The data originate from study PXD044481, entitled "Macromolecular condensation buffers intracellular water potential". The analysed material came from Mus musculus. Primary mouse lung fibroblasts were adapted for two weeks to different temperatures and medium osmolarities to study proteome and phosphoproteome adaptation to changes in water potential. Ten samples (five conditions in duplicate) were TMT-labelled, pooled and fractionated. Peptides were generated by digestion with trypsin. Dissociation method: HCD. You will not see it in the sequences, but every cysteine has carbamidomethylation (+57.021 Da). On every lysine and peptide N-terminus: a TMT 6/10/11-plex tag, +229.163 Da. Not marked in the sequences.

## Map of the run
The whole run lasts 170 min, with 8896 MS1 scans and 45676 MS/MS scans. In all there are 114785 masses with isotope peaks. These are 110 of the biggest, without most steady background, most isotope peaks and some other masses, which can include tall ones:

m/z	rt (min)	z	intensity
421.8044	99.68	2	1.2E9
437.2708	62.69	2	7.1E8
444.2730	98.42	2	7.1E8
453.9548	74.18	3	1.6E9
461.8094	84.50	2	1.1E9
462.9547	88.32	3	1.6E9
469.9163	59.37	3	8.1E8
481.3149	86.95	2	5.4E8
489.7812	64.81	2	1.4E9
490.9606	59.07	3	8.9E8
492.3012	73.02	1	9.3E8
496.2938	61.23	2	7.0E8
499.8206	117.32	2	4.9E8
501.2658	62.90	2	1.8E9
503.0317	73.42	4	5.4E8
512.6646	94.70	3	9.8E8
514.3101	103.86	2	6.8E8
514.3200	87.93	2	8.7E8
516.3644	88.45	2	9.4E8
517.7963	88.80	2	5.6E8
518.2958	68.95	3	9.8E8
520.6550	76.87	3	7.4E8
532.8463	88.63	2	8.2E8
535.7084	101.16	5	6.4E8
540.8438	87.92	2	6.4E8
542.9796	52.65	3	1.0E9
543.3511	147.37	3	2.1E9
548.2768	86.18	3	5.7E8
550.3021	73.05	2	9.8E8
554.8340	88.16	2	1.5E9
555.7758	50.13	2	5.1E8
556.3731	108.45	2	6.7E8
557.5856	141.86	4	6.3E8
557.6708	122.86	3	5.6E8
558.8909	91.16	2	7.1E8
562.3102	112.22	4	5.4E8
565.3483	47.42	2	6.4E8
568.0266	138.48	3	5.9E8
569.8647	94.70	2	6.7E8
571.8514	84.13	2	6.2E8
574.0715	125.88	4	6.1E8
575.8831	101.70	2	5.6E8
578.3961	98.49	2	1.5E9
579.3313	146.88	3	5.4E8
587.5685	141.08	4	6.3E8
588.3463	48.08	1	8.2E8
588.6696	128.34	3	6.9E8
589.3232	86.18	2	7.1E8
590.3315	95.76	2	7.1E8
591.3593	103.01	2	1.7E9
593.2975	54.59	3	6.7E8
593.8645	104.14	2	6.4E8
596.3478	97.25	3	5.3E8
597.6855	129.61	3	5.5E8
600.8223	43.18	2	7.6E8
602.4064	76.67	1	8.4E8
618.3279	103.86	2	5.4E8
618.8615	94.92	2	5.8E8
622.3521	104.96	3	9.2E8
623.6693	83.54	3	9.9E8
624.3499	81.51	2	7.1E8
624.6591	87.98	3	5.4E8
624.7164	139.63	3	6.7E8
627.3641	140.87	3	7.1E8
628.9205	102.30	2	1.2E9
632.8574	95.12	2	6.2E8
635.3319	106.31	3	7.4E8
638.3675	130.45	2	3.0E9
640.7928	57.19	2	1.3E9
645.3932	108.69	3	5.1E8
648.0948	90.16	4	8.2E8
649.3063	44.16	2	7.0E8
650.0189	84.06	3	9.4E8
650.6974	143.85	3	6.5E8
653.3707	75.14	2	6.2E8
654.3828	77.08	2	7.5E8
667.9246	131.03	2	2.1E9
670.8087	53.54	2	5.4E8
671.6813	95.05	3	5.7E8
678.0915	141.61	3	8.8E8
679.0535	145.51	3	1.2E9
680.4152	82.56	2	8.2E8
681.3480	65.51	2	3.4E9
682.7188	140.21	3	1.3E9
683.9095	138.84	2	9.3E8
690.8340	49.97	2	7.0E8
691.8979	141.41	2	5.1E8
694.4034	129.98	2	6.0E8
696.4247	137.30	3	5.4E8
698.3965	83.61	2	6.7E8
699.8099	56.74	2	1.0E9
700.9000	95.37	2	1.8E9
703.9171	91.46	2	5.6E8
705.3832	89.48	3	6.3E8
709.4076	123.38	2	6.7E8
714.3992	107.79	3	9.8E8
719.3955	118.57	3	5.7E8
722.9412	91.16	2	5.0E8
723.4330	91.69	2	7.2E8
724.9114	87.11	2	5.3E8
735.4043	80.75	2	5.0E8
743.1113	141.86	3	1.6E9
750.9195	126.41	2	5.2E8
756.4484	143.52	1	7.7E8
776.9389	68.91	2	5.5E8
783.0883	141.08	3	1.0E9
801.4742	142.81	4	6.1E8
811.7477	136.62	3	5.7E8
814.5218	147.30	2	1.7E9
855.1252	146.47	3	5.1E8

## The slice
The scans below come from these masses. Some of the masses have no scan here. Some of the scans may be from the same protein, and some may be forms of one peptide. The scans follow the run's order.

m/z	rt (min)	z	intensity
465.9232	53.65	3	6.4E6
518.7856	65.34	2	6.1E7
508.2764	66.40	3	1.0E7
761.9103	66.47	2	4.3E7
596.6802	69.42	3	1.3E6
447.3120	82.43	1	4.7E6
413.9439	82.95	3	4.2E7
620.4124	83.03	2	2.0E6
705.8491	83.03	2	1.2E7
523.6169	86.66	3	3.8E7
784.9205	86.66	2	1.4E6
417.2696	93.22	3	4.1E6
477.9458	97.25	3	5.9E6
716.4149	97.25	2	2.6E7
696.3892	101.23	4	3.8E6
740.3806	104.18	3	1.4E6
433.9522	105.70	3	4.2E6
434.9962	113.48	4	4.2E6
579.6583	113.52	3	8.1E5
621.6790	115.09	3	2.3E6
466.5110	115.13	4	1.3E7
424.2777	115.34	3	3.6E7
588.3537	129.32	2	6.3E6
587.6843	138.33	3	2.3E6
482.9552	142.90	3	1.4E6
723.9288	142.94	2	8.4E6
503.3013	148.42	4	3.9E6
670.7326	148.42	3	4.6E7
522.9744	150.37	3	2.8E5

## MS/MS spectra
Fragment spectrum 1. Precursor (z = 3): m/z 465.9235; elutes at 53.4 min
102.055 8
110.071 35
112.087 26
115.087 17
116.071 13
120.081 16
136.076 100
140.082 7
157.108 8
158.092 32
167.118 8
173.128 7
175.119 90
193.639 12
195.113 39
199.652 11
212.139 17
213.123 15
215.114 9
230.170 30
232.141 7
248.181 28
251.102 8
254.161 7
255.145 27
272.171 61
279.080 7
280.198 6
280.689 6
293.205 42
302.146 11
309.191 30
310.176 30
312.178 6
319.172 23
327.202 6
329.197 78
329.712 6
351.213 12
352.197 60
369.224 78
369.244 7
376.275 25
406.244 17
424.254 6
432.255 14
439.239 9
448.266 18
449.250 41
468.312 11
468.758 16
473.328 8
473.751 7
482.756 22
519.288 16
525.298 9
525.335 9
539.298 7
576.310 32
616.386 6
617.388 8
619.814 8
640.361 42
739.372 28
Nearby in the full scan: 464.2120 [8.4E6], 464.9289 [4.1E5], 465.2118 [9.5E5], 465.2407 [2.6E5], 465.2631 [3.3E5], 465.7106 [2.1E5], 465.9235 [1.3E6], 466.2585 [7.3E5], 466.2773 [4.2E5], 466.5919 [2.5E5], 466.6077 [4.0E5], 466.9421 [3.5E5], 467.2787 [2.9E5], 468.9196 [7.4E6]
Sequence: RVGDYGSLSGR
Probability correct: 0.99
Peak annotations: 112.087 is immonium R-NH3, 136.076 is immonium Y, 157.108 is y(1)-H2O, 158.092 is y(1)-NH3, 175.119 is y(1), 193.639 is b(1)++, 215.114 is y(2)-NH3, 230.170 is whole tag, 232.141 is y(2), 302.146 is y(3)-NH3, 319.172 is y(3), 329.197 is b(4)++, 432.255 is y(4), 439.239 is b(6)++, 468.312 is b(2)-NH3, 473.751 is b(7)-H2O++, 482.756 is b(7)++, 519.288 is y(5), 525.335 is b(3)-NH3, 539.298 is b(8)++, 576.310 is y(6), 640.361 is b(4)-NH3, 739.372 is y(7)

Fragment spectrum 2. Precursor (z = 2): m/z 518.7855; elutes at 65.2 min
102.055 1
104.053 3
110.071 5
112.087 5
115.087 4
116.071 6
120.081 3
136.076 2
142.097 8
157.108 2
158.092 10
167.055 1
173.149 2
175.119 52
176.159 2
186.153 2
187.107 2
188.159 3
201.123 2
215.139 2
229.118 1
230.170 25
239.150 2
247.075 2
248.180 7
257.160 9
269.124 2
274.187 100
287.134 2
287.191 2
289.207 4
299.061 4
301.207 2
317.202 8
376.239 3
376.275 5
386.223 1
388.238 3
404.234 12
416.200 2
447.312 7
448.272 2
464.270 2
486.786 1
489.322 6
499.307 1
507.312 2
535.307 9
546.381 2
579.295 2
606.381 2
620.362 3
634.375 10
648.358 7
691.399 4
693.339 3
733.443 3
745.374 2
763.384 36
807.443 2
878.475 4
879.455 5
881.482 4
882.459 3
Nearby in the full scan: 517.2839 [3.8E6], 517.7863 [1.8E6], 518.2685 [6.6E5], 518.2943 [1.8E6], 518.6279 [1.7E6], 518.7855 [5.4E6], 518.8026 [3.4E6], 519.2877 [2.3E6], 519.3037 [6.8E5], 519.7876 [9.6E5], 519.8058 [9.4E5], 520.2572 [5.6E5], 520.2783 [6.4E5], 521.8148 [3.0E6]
Sequence: SSIMDVR
Probability correct: 0.90
Peak annotations: 104.053 is immonium M, 112.087 is immonium R-NH3, 157.108 is y(1)-H2O, 158.092 is y(1)-NH3, 175.119 is y(1), 201.123 is internal SI, 230.170 is whole tag, 247.075 is internal MD, 257.160 is y(2)-NH3, 274.187 is y(2), 289.207 is a(1), 317.202 is b(1), 376.239 is a(2), 386.223 is b(2)-H2O, 404.234 is b(2), 489.322 is a(3), 499.307 is b(3)-H2O, 620.362 is a(4), 648.358 is b(4), 745.374 is b(5)-H2O, 763.384 is b(5)

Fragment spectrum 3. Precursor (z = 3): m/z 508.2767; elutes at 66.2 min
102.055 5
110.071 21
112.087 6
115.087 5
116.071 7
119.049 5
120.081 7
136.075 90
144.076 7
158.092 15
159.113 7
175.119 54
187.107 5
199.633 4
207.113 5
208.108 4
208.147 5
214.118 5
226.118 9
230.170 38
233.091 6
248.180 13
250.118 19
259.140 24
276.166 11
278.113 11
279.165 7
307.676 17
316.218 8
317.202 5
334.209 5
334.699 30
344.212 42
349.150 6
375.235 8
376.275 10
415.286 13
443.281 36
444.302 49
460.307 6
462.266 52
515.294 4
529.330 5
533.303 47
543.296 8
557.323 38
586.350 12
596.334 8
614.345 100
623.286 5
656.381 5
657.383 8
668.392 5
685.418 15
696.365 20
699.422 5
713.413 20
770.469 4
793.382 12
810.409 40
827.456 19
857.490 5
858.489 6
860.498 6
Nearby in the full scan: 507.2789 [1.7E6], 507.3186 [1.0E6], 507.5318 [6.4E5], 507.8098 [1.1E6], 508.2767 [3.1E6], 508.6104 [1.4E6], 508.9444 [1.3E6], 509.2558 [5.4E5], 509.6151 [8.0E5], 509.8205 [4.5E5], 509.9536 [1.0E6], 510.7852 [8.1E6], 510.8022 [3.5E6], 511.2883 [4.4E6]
Sequence: NVNGVNYASVTR
Probability correct: 0.99
Peak annotations: 112.087 is immonium R-NH3, 136.075 is immonium Y, 158.092 is y(1)-NH3, 159.113 is internal SV-CO, 175.119 is y(1), 187.107 is internal SV, 214.118 is internal VN, 230.170 is whole tag, 250.118 is internal NY-CO, 259.140 is y(2)-NH3, 276.166 is y(2), 278.113 is internal NY, 316.218 is a(1), 344.212 is b(1), 349.150 is internal NYA, 375.235 is y(3), 415.286 is a(2), 443.281 is b(2), 462.266 is y(4), 515.294 is y(5)-H2O, 529.330 is a(3), 533.303 is y(5), 557.323 is b(3), 586.350 is a(4), 596.334 is b(4)-H2O, 614.345 is b(4), 685.418 is a(5), 696.365 is y(6), 713.413 is b(5), 793.382 is y(7)-NH3, 810.409 is y(7), 827.456 is b(6)

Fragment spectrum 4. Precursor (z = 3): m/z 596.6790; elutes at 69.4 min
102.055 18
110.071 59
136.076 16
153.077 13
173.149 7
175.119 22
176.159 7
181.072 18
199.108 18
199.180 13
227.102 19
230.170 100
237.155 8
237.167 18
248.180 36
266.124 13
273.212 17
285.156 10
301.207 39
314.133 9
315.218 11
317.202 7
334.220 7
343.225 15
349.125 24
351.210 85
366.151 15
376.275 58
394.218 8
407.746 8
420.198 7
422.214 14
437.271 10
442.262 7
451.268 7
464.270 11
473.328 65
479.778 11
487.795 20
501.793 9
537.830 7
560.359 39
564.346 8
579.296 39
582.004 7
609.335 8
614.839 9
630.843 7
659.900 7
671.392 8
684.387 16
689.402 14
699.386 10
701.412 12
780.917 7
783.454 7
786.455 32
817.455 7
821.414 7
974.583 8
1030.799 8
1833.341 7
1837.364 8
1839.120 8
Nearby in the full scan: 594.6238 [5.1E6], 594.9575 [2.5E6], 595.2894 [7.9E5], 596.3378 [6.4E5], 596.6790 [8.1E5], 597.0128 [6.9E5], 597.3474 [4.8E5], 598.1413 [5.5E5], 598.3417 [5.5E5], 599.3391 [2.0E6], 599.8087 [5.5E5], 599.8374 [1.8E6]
Sequence: SRLDVTTPESPK
Probability correct: 0.99
Peak annotations: 102.055 is immonium E, 230.170 is whole tag, 237.155 is b(2)++, 237.167 is y(2)++, 314.133 is internal PES, 317.202 is b(1), 351.210 is b(4)++, 376.275 is y(1), 442.262 is b(6)-H2O++, 451.268 is b(6)++, 473.328 is y(2), 501.793 is b(7)++, 560.359 is y(3), 614.839 is b(9)++, 671.392 is y(4)-H2O, 684.387 is b(4)-NH3, 689.402 is y(4), 701.412 is b(4), 783.454 is b(5)-NH3, 786.455 is y(5)

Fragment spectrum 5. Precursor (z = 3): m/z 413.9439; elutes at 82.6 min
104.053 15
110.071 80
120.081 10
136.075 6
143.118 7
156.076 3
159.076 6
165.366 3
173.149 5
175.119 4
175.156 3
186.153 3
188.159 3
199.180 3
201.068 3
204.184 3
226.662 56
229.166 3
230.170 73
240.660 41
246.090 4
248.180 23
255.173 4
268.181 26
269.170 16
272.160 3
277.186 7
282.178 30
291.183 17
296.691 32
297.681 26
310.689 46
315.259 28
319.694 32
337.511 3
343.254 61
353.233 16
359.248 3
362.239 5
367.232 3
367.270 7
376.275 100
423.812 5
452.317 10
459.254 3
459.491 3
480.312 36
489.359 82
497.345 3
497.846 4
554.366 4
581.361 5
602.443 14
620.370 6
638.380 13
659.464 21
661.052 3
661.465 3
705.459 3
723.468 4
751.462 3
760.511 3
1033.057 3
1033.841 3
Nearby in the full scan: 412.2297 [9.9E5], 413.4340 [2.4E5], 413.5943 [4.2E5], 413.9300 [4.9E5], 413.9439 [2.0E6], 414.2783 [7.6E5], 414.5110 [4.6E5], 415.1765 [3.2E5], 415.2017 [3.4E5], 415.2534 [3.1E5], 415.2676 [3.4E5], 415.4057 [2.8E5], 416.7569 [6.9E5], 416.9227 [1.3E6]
Sequence: IHTGLLK
Probability correct: 0.99
Peak annotations: 110.071 is immonium H, 159.076 is internal TG, 230.170 is whole tag, 240.660 is b(2)++, 272.160 is internal TGL, 282.178 is b(3)-H2O++, 291.183 is b(3)++, 310.689 is b(4)-H2O++, 315.259 is a(1), 319.694 is b(4)++, 343.254 is b(1), 359.248 is y(1)-NH3, 367.232 is b(5)-H2O++, 376.275 is y(1), 452.317 is a(2), 480.312 is b(2), 489.359 is y(2), 581.361 is b(3), 602.443 is y(3), 620.370 is b(4)-H2O, 638.380 is b(4), 659.464 is y(4), 723.468 is a(5), 751.462 is b(5), 760.511 is y(5)

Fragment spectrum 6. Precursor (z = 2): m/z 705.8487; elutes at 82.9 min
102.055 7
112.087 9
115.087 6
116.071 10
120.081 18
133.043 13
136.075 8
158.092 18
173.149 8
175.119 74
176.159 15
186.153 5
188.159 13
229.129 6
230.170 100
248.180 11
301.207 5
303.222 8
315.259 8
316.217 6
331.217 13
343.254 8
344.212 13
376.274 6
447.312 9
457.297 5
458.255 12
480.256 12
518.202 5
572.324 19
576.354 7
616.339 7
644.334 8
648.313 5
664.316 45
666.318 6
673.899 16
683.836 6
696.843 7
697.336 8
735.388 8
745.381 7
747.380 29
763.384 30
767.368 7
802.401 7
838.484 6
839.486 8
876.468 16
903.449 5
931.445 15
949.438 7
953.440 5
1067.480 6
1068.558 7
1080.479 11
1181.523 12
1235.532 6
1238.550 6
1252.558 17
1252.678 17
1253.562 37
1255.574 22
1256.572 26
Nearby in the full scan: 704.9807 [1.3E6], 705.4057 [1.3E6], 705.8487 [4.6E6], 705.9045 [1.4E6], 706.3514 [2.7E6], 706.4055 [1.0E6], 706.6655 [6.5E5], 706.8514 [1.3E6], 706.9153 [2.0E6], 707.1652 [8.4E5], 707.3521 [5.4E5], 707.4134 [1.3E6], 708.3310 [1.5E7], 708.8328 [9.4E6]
Sequence: TMSDVLCAER
Probability correct: 0.95
Peak annotations: 102.055 is immonium E, 112.087 is immonium R-NH3, 133.043 is immonium C(cam), 158.092 is y(1)-NH3, 175.119 is y(1), 230.170 is whole tag, 303.222 is a(1), 331.217 is b(1), 518.202 is y(4)-NH3, 648.313 is y(5), 664.316 is b(4), 696.843 is p-H2O++, 697.336 is p-NH3++, 735.388 is a(5), 747.380 is y(6), 763.384 is b(5), 876.468 is b(6), 949.438 is y(8), 1080.479 is y(9)
Looks chimeric with: NNWTGEFSAR/2 at m/z 705.85, with 458.255 is b(2), 480.256 is y(4), 644.334 is b(3), 666.318 is y(6), 745.381 is b(4), 767.368 is y(7), 802.401 is b(5), 931.445 is b(6), 953.440 is y(8)

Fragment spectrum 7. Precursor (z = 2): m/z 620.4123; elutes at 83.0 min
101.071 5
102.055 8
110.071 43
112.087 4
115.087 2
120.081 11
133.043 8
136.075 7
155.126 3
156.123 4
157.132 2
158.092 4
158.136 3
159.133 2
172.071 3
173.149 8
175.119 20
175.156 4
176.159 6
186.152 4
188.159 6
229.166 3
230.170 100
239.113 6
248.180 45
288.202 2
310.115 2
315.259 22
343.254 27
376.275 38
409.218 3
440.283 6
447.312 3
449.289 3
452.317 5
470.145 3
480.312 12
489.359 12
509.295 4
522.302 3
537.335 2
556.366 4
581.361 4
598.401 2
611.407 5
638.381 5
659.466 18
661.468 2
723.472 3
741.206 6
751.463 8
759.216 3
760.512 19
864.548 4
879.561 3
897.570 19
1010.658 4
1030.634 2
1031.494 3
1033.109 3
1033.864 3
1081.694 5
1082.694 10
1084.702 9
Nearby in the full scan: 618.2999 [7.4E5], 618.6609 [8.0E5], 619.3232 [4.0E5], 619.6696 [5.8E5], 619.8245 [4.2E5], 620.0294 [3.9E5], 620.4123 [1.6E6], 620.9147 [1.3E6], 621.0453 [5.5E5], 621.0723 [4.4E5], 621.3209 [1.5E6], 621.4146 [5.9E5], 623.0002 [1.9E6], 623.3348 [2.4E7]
Same neutral mass as scan 5, in a different charge state and at about the same time. Shared peaks include that scan's b(2), b(3), b(4), b(5), y(1), y(2), y(4) and y(5).
Sequence: IHTGLLK
Probability correct: 0.99
Peak annotations: 110.071 is immonium H, 230.170 is whole tag, 239.113 is internal HT, 315.259 is a(1), 343.254 is b(1), 376.275 is y(1), 409.218 is internal HTGL, 440.283 is y(6)-H2O++, 449.289 is y(6)++, 452.317 is a(2), 480.312 is b(2), 489.359 is y(2), 581.361 is b(3), 611.407 is p-H2O++, 638.381 is b(4), 659.466 is y(4), 723.472 is a(5), 751.463 is b(5), 760.512 is y(5), 864.548 is b(6), 879.561 is y(6)-H2O, 897.570 is y(6)

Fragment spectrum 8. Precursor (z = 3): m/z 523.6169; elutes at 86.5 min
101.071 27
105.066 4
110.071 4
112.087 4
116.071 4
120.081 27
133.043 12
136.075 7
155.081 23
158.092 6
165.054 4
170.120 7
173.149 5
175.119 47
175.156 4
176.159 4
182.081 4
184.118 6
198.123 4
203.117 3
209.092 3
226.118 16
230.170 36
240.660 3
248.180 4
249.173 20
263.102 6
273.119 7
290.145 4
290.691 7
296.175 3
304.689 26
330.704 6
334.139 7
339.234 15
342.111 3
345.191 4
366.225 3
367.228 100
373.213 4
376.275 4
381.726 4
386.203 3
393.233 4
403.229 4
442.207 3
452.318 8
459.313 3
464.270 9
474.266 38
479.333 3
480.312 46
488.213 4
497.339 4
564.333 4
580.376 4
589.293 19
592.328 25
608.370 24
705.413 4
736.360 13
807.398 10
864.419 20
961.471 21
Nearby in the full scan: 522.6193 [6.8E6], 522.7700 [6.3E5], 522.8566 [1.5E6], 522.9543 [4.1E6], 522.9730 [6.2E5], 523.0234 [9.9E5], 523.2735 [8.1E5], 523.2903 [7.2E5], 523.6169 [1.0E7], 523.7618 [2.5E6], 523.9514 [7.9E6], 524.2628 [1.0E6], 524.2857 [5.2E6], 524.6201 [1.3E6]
Sequence: HIQPGAFDALDR
Probability correct: 0.99
Peak annotations: 101.071 is immonium Q, 110.071 is immonium H, 112.087 is immonium R-NH3, 120.081 is immonium F, 155.081 is internal PG, 158.092 is y(1)-NH3, 175.119 is y(1), 184.118 is b(1)++, 198.123 is internal QP-CO, 226.118 is internal QP, 230.170 is whole tag, 240.660 is b(2)++, 263.102 is internal FD, 273.119 is y(2)-NH3, 290.145 is y(2), 296.175 is b(3)-NH3++, 304.689 is b(3)++, 334.139 is internal AFD, 339.234 is a(1), 367.228 is b(1), 373.213 is b(5)-NH3++, 381.726 is b(5)++, 386.203 is y(3)-NH3, 403.229 is y(3), 452.318 is a(2), 474.266 is y(4), 480.312 is b(2), 488.213 is internal PGAFD, 580.376 is a(3), 589.293 is y(5), 608.370 is b(3), 736.360 is y(6), 807.398 is y(7), 864.419 is y(8), 961.471 is y(9)

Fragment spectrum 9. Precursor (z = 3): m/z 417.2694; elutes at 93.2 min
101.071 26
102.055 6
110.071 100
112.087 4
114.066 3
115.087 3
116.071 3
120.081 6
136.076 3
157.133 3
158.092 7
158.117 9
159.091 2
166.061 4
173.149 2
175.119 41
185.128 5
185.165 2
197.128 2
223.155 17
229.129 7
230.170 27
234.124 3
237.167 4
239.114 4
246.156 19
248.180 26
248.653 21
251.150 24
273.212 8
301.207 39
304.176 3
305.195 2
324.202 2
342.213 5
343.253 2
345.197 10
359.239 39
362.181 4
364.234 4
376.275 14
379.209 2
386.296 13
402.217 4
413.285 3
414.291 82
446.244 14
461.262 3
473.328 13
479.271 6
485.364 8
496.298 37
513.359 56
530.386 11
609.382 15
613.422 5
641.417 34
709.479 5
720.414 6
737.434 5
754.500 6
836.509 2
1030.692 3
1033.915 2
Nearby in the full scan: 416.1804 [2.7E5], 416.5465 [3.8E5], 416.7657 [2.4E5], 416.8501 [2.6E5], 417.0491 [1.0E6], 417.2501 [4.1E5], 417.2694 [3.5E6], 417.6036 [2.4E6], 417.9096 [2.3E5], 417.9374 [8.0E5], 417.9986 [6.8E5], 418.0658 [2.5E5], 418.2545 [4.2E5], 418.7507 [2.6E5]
Sequence: ALVQLHLAR
Probability correct: 0.99
Peak annotations: 101.071 is immonium Q, 110.071 is immonium H, 112.087 is immonium R-NH3, 157.133 is internal LA-CO, 158.092 is y(1)-NH3, 175.119 is y(1), 185.128 is internal LA, 223.155 is internal LH-CO, 229.129 is y(2)-NH3, 230.170 is whole tag, 246.156 is y(2), 248.653 is y(4)++, 251.150 is internal LH, 273.212 is a(1), 301.207 is b(1), 305.195 is y(5)++, 342.213 is y(3)-NH3, 359.239 is y(3), 364.234 is internal LHL, 379.209 is internal QLH, 386.296 is a(2), 414.291 is b(2), 479.271 is y(4)-NH3, 485.364 is a(3), 496.298 is y(4), 513.359 is b(3), 609.382 is y(5), 613.422 is a(4), 641.417 is b(4), 720.414 is y(6)-NH3, 737.434 is y(6), 754.500 is b(5), 836.509 is y(7)

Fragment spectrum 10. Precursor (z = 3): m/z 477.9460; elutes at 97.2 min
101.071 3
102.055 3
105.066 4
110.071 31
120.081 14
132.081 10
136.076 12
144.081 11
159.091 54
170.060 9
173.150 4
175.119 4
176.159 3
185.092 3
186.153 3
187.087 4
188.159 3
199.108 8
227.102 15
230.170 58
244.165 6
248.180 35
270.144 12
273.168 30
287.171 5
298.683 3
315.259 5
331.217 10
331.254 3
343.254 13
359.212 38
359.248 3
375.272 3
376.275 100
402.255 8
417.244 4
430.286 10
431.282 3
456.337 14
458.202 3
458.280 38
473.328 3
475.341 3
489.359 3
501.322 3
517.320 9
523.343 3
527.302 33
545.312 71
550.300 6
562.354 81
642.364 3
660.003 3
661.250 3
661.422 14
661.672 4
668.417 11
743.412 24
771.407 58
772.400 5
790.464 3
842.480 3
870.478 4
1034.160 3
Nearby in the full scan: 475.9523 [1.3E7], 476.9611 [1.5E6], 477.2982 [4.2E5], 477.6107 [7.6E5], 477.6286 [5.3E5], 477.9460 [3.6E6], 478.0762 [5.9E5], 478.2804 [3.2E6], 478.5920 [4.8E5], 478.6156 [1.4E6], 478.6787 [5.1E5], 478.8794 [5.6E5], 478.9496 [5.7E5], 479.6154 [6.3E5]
Sequence: EVSPEVWK
Probability correct: 0.99
Peak annotations: 102.055 is immonium E, 159.091 is immonium W, 185.092 is internal SP, 199.108 is internal PE-CO, 227.102 is internal PE, 230.170 is whole tag, 273.168 is y(2)-NH3++, 331.217 is y(3)++, 359.212 is b(1), 359.248 is y(1)-NH3, 376.275 is y(1), 430.286 is a(2), 458.280 is b(2), 517.320 is a(3), 527.302 is b(3)-H2O, 545.312 is b(3), 562.354 is y(2), 642.364 is b(4), 661.422 is y(3), 743.412 is a(5), 771.407 is b(5), 790.464 is y(4), 842.480 is a(6), 870.478 is b(6)

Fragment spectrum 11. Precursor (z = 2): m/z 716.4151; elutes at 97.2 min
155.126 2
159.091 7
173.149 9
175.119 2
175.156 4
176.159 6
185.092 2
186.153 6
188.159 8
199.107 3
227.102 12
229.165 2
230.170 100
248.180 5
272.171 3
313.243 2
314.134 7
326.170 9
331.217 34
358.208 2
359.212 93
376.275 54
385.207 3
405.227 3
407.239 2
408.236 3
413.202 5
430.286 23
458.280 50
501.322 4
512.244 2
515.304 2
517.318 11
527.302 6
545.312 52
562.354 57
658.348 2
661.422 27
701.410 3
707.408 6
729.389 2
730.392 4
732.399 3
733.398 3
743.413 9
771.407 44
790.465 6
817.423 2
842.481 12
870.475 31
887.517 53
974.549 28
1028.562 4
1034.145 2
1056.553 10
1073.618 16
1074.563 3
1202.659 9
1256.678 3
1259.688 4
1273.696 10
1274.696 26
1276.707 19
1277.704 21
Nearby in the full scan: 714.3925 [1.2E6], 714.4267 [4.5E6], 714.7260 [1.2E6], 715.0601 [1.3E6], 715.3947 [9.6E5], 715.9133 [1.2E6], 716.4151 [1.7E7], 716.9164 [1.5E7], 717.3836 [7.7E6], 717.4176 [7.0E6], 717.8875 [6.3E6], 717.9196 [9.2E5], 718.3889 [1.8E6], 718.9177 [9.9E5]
Same neutral mass as scan 10, at another charge and at about the same time. Shared peaks include scan 10's b(2), b(3), b(5), b(6), y(1), y(2), y(3) and y(4).
Sequence: EVSPEVWK
Probability correct: 0.99
Peak annotations: 159.091 is immonium W, 185.092 is internal SP, 199.107 is internal PE-CO, 227.102 is internal PE, 230.170 is whole tag, 314.134 is internal SPE, 326.170 is internal PEV, 331.217 is a(1), 359.212 is b(1), 376.275 is y(1), 413.202 is internal VSPE, 430.286 is a(2), 458.280 is b(2), 517.318 is a(3), 527.302 is b(3)-H2O, 545.312 is b(3), 562.354 is y(2), 661.422 is y(3), 707.408 is p-H2O++, 743.413 is a(5), 771.407 is b(5), 790.465 is y(4), 842.481 is a(6), 870.475 is b(6), 887.517 is y(5), 974.549 is y(6), 1028.562 is a(7), 1056.553 is b(7), 1073.618 is y(7)

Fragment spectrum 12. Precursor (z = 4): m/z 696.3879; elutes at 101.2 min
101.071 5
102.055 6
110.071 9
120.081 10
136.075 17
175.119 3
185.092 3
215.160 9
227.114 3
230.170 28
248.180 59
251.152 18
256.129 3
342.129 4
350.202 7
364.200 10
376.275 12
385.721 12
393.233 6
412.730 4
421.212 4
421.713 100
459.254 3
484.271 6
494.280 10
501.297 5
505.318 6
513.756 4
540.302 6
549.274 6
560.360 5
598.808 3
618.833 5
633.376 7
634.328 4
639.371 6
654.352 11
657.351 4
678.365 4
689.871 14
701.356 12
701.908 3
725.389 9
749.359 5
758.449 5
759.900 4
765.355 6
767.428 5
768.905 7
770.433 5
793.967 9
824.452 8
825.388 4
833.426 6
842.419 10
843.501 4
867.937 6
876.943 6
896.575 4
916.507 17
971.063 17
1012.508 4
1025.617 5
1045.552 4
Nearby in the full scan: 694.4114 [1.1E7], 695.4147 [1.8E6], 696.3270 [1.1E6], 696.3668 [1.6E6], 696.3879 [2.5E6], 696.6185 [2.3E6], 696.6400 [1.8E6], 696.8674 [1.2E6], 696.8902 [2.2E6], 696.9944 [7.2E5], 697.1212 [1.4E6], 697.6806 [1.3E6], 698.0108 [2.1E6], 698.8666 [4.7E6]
Sequence: RDPEDPSAVALKEPWQEK
Probability correct: 0.99
Peak annotations: 101.071 is immonium Q, 102.055 is immonium E, 185.092 is internal PS, 230.170 is whole tag, 251.152 is b(2)++, 256.129 is internal PSA, 342.129 is internal DPE, 364.200 is b(4)++, 376.275 is y(1), 421.713 is b(5)++, 484.271 is b(2)-NH3, 501.297 is b(2), 505.318 is y(2), 513.756 is b(7)++, 549.274 is b(8)++, 598.808 is b(9)++, 633.376 is y(3), 634.328 is b(10)++, 701.908 is y(7)++, 758.449 is y(8)++, 770.433 is internal KEPW, 793.967 is y(9)++, 825.388 is b(5)-NH3, 842.419 is b(5), 843.501 is y(10)++, 916.507 is y(5), 971.063 is y(13)++, 1045.552 is y(6)
Looks chimeric with: YFVQGM[Oxidation]GYMPSASM[Oxidation]TR/3 at m/z 696.32, with 175.119 is y(1), 540.302 is b(2), 639.371 is b(3), 765.355 is y(7), 767.428 is b(4), 824.452 is b(5)

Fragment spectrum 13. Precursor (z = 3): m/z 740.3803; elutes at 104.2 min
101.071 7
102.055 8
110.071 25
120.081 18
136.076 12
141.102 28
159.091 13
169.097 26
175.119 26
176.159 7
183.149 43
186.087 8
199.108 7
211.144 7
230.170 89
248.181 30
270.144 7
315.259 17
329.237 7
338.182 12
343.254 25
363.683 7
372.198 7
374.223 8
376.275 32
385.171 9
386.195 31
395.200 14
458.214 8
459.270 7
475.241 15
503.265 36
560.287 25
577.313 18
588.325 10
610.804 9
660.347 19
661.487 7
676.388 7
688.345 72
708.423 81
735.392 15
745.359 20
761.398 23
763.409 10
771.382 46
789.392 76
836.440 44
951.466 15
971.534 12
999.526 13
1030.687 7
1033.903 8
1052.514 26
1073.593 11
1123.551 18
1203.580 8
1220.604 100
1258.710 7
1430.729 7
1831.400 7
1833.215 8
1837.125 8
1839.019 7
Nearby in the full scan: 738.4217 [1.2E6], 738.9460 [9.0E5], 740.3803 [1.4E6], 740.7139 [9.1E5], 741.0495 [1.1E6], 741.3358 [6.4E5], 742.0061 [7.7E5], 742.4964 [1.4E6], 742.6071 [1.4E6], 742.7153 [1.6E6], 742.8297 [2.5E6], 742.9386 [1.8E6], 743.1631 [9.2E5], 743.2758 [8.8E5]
Sequence: SGEGQTPIPATDTFLHYR
Probability correct: 0.99
Peak annotations: 101.071 is immonium Q, 102.055 is immonium E, 110.071 is immonium H, 120.081 is immonium F, 136.076 is immonium Y, 141.102 is internal PA-CO, 169.097 is internal PA, 175.119 is y(1), 183.149 is internal PI-CO, 186.087 is internal GQ, 199.108 is internal TP, 211.144 is internal PI, 230.170 is whole tag, 270.144 is internal PAT, 338.182 is y(2), 374.223 is b(2), 385.171 is internal PATD, 458.214 is y(3)-NH3, 475.241 is y(3), 503.265 is b(3), 560.287 is b(4), 588.325 is y(4), 610.804 is y(10)++, 660.347 is a(5), 688.345 is b(5), 735.392 is y(5), 761.398 is a(6), 771.382 is b(6)-H2O, 789.392 is b(6), 836.440 is y(6), 951.466 is y(7), 971.534 is a(8), 999.526 is b(8), 1052.514 is y(8), 1123.551 is y(9), 1203.580 is y(10)-NH3, 1220.604 is y(10), 1430.729 is y(12)

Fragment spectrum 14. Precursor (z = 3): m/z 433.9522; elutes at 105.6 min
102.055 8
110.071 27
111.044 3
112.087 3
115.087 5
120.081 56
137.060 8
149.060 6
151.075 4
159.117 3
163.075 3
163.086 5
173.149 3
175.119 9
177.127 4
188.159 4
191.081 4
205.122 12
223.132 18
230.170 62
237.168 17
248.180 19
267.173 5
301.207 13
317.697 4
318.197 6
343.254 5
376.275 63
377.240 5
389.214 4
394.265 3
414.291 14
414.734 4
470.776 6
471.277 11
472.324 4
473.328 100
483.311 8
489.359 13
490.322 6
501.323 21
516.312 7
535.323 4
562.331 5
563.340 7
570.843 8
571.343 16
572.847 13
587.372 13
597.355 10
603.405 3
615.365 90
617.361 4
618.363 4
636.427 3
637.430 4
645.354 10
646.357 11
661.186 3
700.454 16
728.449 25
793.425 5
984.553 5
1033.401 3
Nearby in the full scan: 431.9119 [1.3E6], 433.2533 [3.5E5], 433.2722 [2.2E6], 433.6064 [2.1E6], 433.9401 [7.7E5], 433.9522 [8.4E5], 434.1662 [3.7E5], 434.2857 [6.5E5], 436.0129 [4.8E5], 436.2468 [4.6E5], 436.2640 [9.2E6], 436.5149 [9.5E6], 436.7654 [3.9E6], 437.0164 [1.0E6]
Sequence: ALSNLVPK
Probability correct: 0.99
Peak annotations: 230.170 is whole tag, 237.168 is y(2)++, 301.207 is b(1), 376.275 is y(1), 414.291 is b(2), 473.328 is y(2), 483.311 is b(3)-H2O, 501.323 is b(3), 587.372 is a(4), 597.355 is b(4)-H2O, 615.365 is b(4), 700.454 is a(5), 728.449 is b(5)

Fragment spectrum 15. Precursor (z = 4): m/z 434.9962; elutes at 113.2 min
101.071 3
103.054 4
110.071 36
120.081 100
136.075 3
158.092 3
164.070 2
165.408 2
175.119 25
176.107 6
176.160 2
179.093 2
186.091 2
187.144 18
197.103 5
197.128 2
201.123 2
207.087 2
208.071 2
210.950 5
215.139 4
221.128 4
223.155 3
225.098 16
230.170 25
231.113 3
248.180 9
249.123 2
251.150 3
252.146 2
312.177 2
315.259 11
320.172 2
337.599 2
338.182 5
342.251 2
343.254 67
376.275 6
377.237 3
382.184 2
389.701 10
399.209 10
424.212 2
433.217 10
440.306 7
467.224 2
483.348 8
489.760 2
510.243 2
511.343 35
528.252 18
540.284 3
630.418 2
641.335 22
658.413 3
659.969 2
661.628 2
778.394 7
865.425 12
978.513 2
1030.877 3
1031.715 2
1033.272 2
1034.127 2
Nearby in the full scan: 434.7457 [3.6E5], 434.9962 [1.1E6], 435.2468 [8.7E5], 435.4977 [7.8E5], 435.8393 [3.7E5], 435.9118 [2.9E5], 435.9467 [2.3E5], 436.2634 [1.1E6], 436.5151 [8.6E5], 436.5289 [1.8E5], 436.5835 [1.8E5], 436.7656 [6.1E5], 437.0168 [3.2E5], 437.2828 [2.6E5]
Sequence: LPAFTLSHLESHR
Probability correct: 0.99
Peak annotations: 110.071 is immonium H, 120.081 is immonium F, 158.092 is y(1)-NH3, 175.119 is y(1), 187.144 is internal TL-CO, 197.103 is internal SH-CO, 197.128 is internal TL-H2O, 201.123 is internal LS, 207.087 is internal SH-H2O, 215.139 is internal TL, 221.128 is internal FT-CO, 223.155 is internal HL-CO, 225.098 is internal SH, 230.170 is whole tag, 231.113 is internal FT-H2O, 249.123 is internal FT, 251.150 is internal HL, 312.177 is y(2), 315.259 is a(1), 320.172 is internal LSH-H2O, 338.182 is internal LSH, 343.254 is b(1), 382.184 is y(3)-NH3, 389.701 is y(6)++, 399.209 is y(3), 424.212 is y(7)-H2O++, 433.217 is y(7)++, 440.306 is b(2), 467.224 is internal SHLE, 483.348 is a(3), 489.760 is y(8)++, 510.243 is y(4)-H2O, 511.343 is b(3), 528.252 is y(4), 540.284 is y(9)++, 630.418 is a(4), 641.335 is y(5), 658.413 is b(4), 778.394 is y(6), 865.425 is y(7), 978.513 is y(8)

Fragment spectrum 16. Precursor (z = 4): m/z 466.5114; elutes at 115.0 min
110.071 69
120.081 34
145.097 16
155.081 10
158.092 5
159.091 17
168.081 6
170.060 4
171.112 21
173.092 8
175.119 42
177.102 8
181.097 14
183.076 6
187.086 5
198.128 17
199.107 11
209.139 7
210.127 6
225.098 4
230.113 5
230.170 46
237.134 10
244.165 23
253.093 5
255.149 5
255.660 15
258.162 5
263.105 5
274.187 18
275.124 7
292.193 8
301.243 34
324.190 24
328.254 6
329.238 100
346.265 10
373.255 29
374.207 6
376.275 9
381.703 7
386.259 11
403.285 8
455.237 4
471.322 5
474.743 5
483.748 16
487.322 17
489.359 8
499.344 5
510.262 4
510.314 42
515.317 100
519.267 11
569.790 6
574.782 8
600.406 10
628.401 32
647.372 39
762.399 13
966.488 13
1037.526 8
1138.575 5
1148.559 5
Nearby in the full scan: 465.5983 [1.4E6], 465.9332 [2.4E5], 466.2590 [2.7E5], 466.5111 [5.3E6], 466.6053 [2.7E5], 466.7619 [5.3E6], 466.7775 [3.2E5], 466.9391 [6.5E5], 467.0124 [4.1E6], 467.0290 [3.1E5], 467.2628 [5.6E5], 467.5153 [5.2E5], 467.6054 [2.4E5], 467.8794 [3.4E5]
Sequence: VWLPTAGFDHHVVR
Probability correct: 0.99
Peak annotations: 110.071 is immonium H, 120.081 is immonium F, 145.097 is internal TA-CO, 155.081 is internal TA-H2O, 158.092 is y(1)-NH3, 159.091 is immonium W, 171.112 is internal PT-CO, 173.092 is internal TA, 175.119 is y(1), 181.097 is internal PT-H2O, 199.107 is internal PT, 209.139 is internal HV-CO, 225.098 is internal DH-CO, 230.113 is internal TAG, 230.170 is whole tag, 237.134 is internal HV, 253.093 is internal DH, 255.660 is y(4)++, 274.187 is y(2), 275.124 is internal HH, 301.243 is a(1), 324.190 is y(5)++, 329.238 is b(1), 373.255 is y(3), 381.703 is y(6)++, 455.237 is y(7)++, 474.743 is y(8)-H2O++, 483.748 is y(8)++, 487.322 is a(2), 510.262 is y(9)-H2O++, 510.314 is y(4), 515.317 is b(2), 519.267 is y(9)++, 569.790 is y(10)++, 600.406 is a(3), 628.401 is b(3), 647.372 is y(5), 762.399 is y(6), 966.488 is y(8), 1037.526 is y(9), 1138.575 is y(10)

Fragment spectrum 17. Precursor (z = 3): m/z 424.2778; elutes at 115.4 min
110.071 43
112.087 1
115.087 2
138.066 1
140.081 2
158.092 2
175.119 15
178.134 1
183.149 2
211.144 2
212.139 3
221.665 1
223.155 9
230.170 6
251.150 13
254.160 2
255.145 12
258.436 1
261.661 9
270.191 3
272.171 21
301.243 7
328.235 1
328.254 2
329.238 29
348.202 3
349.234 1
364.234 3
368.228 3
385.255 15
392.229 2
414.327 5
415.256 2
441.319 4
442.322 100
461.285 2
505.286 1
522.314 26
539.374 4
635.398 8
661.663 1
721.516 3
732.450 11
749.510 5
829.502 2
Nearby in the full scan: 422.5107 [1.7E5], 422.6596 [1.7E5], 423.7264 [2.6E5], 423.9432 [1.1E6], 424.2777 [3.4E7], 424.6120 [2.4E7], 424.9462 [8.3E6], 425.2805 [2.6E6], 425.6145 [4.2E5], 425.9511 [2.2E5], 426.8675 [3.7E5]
Sequence: VLPPLHLPR
Probability correct: 0.99
Peak annotations: 110.071 is immonium H, 112.087 is immonium R-NH3, 158.092 is y(1)-NH3, 175.119 is y(1), 183.149 is internal LP-CO, 211.144 is internal LP, 223.155 is internal LH-CO, 230.170 is whole tag, 251.150 is internal LH, 254.160 is y(2)-H2O, 255.145 is y(2)-NH3, 261.661 is y(4)++, 272.171 is y(2), 301.243 is a(1), 329.238 is b(1), 348.202 is internal PLH, 364.234 is internal LHL, 368.228 is y(3)-NH3, 385.255 is y(3), 414.327 is a(2), 415.256 is y(7)++, 442.322 is b(2), 461.285 is internal PLHL, 505.286 is y(4)-NH3, 522.314 is y(4), 539.374 is b(3), 635.398 is y(5), 721.516 is a(5), 732.450 is y(6), 749.510 is b(5), 829.502 is y(7)

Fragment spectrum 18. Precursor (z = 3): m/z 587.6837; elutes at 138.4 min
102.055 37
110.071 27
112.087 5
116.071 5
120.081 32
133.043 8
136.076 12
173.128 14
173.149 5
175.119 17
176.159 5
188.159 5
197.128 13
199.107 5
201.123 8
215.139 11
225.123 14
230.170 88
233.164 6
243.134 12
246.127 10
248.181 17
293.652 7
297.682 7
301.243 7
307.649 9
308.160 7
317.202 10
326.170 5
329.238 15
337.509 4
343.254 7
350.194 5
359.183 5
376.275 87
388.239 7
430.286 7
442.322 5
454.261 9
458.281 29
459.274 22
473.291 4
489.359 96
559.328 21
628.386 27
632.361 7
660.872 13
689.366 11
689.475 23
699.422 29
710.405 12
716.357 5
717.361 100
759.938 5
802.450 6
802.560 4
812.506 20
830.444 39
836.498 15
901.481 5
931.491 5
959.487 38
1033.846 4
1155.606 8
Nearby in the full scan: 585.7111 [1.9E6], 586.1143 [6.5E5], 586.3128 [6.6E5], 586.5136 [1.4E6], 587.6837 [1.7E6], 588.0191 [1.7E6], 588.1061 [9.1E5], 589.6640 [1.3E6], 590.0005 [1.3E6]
Sequence: SAAEELELTVLK
Probability correct: 0.99
Peak annotations: 102.055 is immonium E, 230.170 is whole tag, 317.202 is b(1), 376.275 is y(1), 388.239 is b(2), 459.274 is b(3), 489.359 is y(2), 689.366 is a(5), 689.475 is y(4), 717.361 is b(5), 802.450 is a(6), 802.560 is y(5), 830.444 is b(6), 931.491 is a(7), 959.487 is b(7), 1155.606 is b(9)-H2O

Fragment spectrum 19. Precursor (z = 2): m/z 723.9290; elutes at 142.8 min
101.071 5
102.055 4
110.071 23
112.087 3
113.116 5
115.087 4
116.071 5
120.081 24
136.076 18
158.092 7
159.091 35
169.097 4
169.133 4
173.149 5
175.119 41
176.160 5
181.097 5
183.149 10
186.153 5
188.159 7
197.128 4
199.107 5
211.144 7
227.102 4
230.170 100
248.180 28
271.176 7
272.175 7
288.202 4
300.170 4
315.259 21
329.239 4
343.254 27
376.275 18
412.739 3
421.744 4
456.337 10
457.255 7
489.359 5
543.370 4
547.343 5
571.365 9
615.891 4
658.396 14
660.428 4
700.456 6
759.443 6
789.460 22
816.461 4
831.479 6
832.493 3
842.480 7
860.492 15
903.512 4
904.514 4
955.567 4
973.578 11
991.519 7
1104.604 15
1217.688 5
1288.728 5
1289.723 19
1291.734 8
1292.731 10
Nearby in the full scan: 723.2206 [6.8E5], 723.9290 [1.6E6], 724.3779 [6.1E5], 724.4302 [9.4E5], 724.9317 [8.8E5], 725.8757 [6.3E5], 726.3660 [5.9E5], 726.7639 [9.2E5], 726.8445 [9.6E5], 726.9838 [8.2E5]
Sequence: ILSDTTLWLR
Probability correct: 0.99
Peak annotations: 112.087 is immonium R-NH3, 158.092 is y(1)-NH3, 159.091 is immonium W, 175.119 is y(1), 230.170 is whole tag, 271.176 is y(2)-NH3, 288.202 is y(2), 315.259 is a(1), 343.254 is b(1), 456.337 is b(2), 457.255 is y(3)-NH3, 543.370 is b(3), 658.396 is b(4), 759.443 is b(5), 789.460 is y(6), 832.493 is a(6), 842.480 is b(6)-H2O, 860.492 is b(6), 955.567 is b(7)-H2O, 973.578 is b(7), 991.519 is y(8), 1104.604 is y(9)

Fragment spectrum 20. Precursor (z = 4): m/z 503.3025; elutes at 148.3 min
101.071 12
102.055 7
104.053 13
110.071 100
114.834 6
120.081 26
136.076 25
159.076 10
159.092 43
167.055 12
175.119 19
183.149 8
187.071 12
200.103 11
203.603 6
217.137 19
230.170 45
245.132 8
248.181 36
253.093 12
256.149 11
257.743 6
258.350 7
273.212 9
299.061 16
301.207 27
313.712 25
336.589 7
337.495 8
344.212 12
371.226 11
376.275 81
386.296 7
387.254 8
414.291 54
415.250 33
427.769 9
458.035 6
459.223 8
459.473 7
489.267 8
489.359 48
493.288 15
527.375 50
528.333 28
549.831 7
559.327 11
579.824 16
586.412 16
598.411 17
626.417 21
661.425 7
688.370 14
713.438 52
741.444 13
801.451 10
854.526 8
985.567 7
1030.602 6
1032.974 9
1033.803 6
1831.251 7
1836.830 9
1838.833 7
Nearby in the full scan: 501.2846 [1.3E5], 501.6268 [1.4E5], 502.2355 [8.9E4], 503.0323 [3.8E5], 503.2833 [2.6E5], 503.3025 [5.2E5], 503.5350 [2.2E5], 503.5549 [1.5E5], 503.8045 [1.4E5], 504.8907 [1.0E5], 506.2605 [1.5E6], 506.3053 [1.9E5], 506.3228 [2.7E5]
Sequence: ALLADAQIMLDHLK
Probability correct: 0.99
Peak annotations: 101.071 is immonium Q, 104.053 is immonium M, 110.071 is immonium H, 159.076 is internal AD-CO, 187.071 is internal AD, 200.103 is internal AQ, 217.137 is internal IM-CO, 230.170 is whole tag, 245.132 is internal IM, 253.093 is internal DH, 273.212 is a(1), 301.207 is b(1), 313.712 is y(3)++, 371.226 is y(4)++, 376.275 is y(1), 386.296 is a(2), 414.291 is b(2), 427.769 is y(5)++, 489.359 is y(2), 493.288 is y(6)++, 527.375 is b(3), 549.831 is y(7)++, 598.411 is b(4), 626.417 is y(3), 713.438 is b(5), 741.444 is y(4), 854.526 is y(5), 985.567 is y(6)

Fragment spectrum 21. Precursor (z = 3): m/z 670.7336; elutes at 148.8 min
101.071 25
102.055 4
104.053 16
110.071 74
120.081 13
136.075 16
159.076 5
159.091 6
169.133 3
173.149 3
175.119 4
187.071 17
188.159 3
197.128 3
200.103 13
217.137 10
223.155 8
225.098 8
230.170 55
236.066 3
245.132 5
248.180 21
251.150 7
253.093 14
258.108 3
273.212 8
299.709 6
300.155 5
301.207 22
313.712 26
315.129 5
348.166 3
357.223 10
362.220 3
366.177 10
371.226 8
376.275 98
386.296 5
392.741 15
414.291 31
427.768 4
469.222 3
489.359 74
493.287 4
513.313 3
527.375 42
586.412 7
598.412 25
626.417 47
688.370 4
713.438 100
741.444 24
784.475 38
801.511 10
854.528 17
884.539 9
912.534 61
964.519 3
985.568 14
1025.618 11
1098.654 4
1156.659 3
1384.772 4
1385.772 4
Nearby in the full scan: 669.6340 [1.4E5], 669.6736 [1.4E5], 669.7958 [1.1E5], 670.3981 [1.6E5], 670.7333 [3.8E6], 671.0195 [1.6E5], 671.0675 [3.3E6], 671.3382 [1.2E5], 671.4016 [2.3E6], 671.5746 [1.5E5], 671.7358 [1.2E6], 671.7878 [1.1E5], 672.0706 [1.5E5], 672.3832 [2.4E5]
The same neutral mass as scan 20, at another charge. The peaks in common include scan 20's y(3), y(3)++, y(4), y(4)++, y(5), y(5)++, y(6) and y(6)++.
Sequence: ALLADAQIMLDHLK
Probability correct: 0.99
Peak annotations: 101.071 is immonium Q, 104.053 is immonium M, 110.071 is immonium H, 159.076 is internal AD-CO, 187.071 is internal AD, 200.103 is internal AQ, 217.137 is internal IM-CO, 223.155 is internal HL-CO, 225.098 is internal DH-CO, 230.170 is whole tag, 245.132 is internal IM, 251.150 is internal HL, 253.093 is internal DH, 258.108 is internal ADA, 273.212 is a(1), 300.155 is internal LAD, 301.207 is b(1), 313.712 is y(3)++, 315.129 is internal DAQ, 362.220 is y(4)-H2O++, 366.177 is internal LDH, 371.226 is y(4)++, 376.275 is y(1), 386.296 is a(2), 414.291 is b(2), 427.768 is y(5)++, 489.359 is y(2), 493.287 is y(6)++, 527.375 is b(3), 598.412 is b(4), 626.417 is y(3), 713.438 is b(5), 741.444 is y(4), 784.475 is b(6), 854.528 is y(5), 884.539 is a(7), 912.534 is b(7), 985.568 is y(6), 1025.618 is b(8), 1098.654 is y(7), 1156.659 is b(9), 1384.772 is b(11), 1385.772 is b(11) M+1

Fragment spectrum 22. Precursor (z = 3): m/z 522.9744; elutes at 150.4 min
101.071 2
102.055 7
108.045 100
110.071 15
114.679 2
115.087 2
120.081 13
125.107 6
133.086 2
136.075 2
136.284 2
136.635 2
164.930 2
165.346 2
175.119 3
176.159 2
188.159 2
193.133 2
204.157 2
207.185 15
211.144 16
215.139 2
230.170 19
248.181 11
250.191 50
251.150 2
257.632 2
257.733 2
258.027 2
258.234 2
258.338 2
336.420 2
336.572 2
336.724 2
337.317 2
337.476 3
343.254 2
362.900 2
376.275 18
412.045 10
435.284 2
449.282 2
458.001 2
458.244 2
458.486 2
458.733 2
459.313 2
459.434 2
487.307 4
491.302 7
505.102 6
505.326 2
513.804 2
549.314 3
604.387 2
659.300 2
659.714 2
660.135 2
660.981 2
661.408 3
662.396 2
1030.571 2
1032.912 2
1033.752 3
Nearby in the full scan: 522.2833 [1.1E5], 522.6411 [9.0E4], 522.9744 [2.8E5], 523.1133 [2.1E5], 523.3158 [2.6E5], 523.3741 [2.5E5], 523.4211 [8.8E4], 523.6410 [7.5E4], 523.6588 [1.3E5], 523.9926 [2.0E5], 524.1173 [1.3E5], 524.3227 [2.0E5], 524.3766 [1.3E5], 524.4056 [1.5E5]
Sequence: unassigned

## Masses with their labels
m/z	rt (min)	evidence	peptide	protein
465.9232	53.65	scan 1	RVGDYGSLSGR	Ctsz
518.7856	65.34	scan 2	SSIMDVR	Ncln
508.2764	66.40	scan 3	NVNGVNYASVTR	Ctsz
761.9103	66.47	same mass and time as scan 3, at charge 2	NVNGVNYASVTR	Ctsz
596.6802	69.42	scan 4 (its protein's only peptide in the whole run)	SRLDVTTPESPK	Spire1 (rests on one peptide)
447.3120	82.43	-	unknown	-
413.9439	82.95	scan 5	IHTGLLK	Pdxdc1
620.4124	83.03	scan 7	IHTGLLK	Pdxdc1
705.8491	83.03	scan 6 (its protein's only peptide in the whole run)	TMSDVLCAER	Piezo1 (rests on one peptide)
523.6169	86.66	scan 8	HIQPGAFDALDR	Vasn
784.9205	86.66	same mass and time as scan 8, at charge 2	HIQPGAFDALDR	Vasn
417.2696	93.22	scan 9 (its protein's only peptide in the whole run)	ALVQLHLAR	Fbxl15 (rests on one peptide)
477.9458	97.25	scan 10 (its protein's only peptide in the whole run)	EVSPEVWK	Agk (rests on one peptide)
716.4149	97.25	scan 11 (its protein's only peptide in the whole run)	EVSPEVWK	Agk (rests on one peptide)
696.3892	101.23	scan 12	RDPEDPSAVALKEPWQEK	Pi4kb
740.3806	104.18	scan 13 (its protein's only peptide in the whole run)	SGEGQTPIPATDTFLHYR	Rgl3 (rests on one peptide)
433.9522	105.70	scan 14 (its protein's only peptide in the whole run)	ALSNLVPK	Sulf2 (rests on one peptide)
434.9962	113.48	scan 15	LPAFTLSHLESHR	Ncln
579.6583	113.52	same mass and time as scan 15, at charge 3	LPAFTLSHLESHR	Ncln
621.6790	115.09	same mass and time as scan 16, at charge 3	VWLPTAGFDHHVVR	Pi4kb
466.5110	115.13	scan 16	VWLPTAGFDHHVVR	Pi4kb
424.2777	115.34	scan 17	VLPPLHLPR	Vasn
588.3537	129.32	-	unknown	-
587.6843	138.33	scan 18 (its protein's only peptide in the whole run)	SAAEELELTVLK	Ctnnal1 (rests on one peptide)
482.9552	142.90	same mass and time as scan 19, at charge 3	ILSDTTLWLR	Pdxdc1
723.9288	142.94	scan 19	ILSDTTLWLR	Pdxdc1
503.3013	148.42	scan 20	ALLADAQIMLDHLK	Myo18a
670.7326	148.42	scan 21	ALLADAQIMLDHLK	Myo18a
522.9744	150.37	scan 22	unknown	-

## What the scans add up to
- Scans 1 and 3: 2 peptides of Cathepsin Z (Ctsz, Q9WUU7). These scans cover residues 72-83 and 191-201 of its 306 residues.
- Scans 2 and 15: 2 peptides of BOS complex subunit NCLN (Ncln, Q8VCM8). These scans cover residues 380-392 and 397-403 of its 563 residues.
- Scans 5, 7 and 19: 2 peptides of Pyridoxal-dependent decarboxylase domain-containing protein 1 (Pdxdc1, Q99K01). These scans cover residues 117-126 and 544-550 of its 787 residues.
- Scans 8 and 17: 2 peptides of Vasorin (Vasn, Q9CZT5). These scans cover residues 139-150 and 163-171 of its 673 residues.
- Scans 12 and 16: 2 peptides of Phosphatidylinositol 4-kinase beta (Pi4kb, Q8BKC8). These scans cover residues 367-380 and 523-540 of its 816 residues.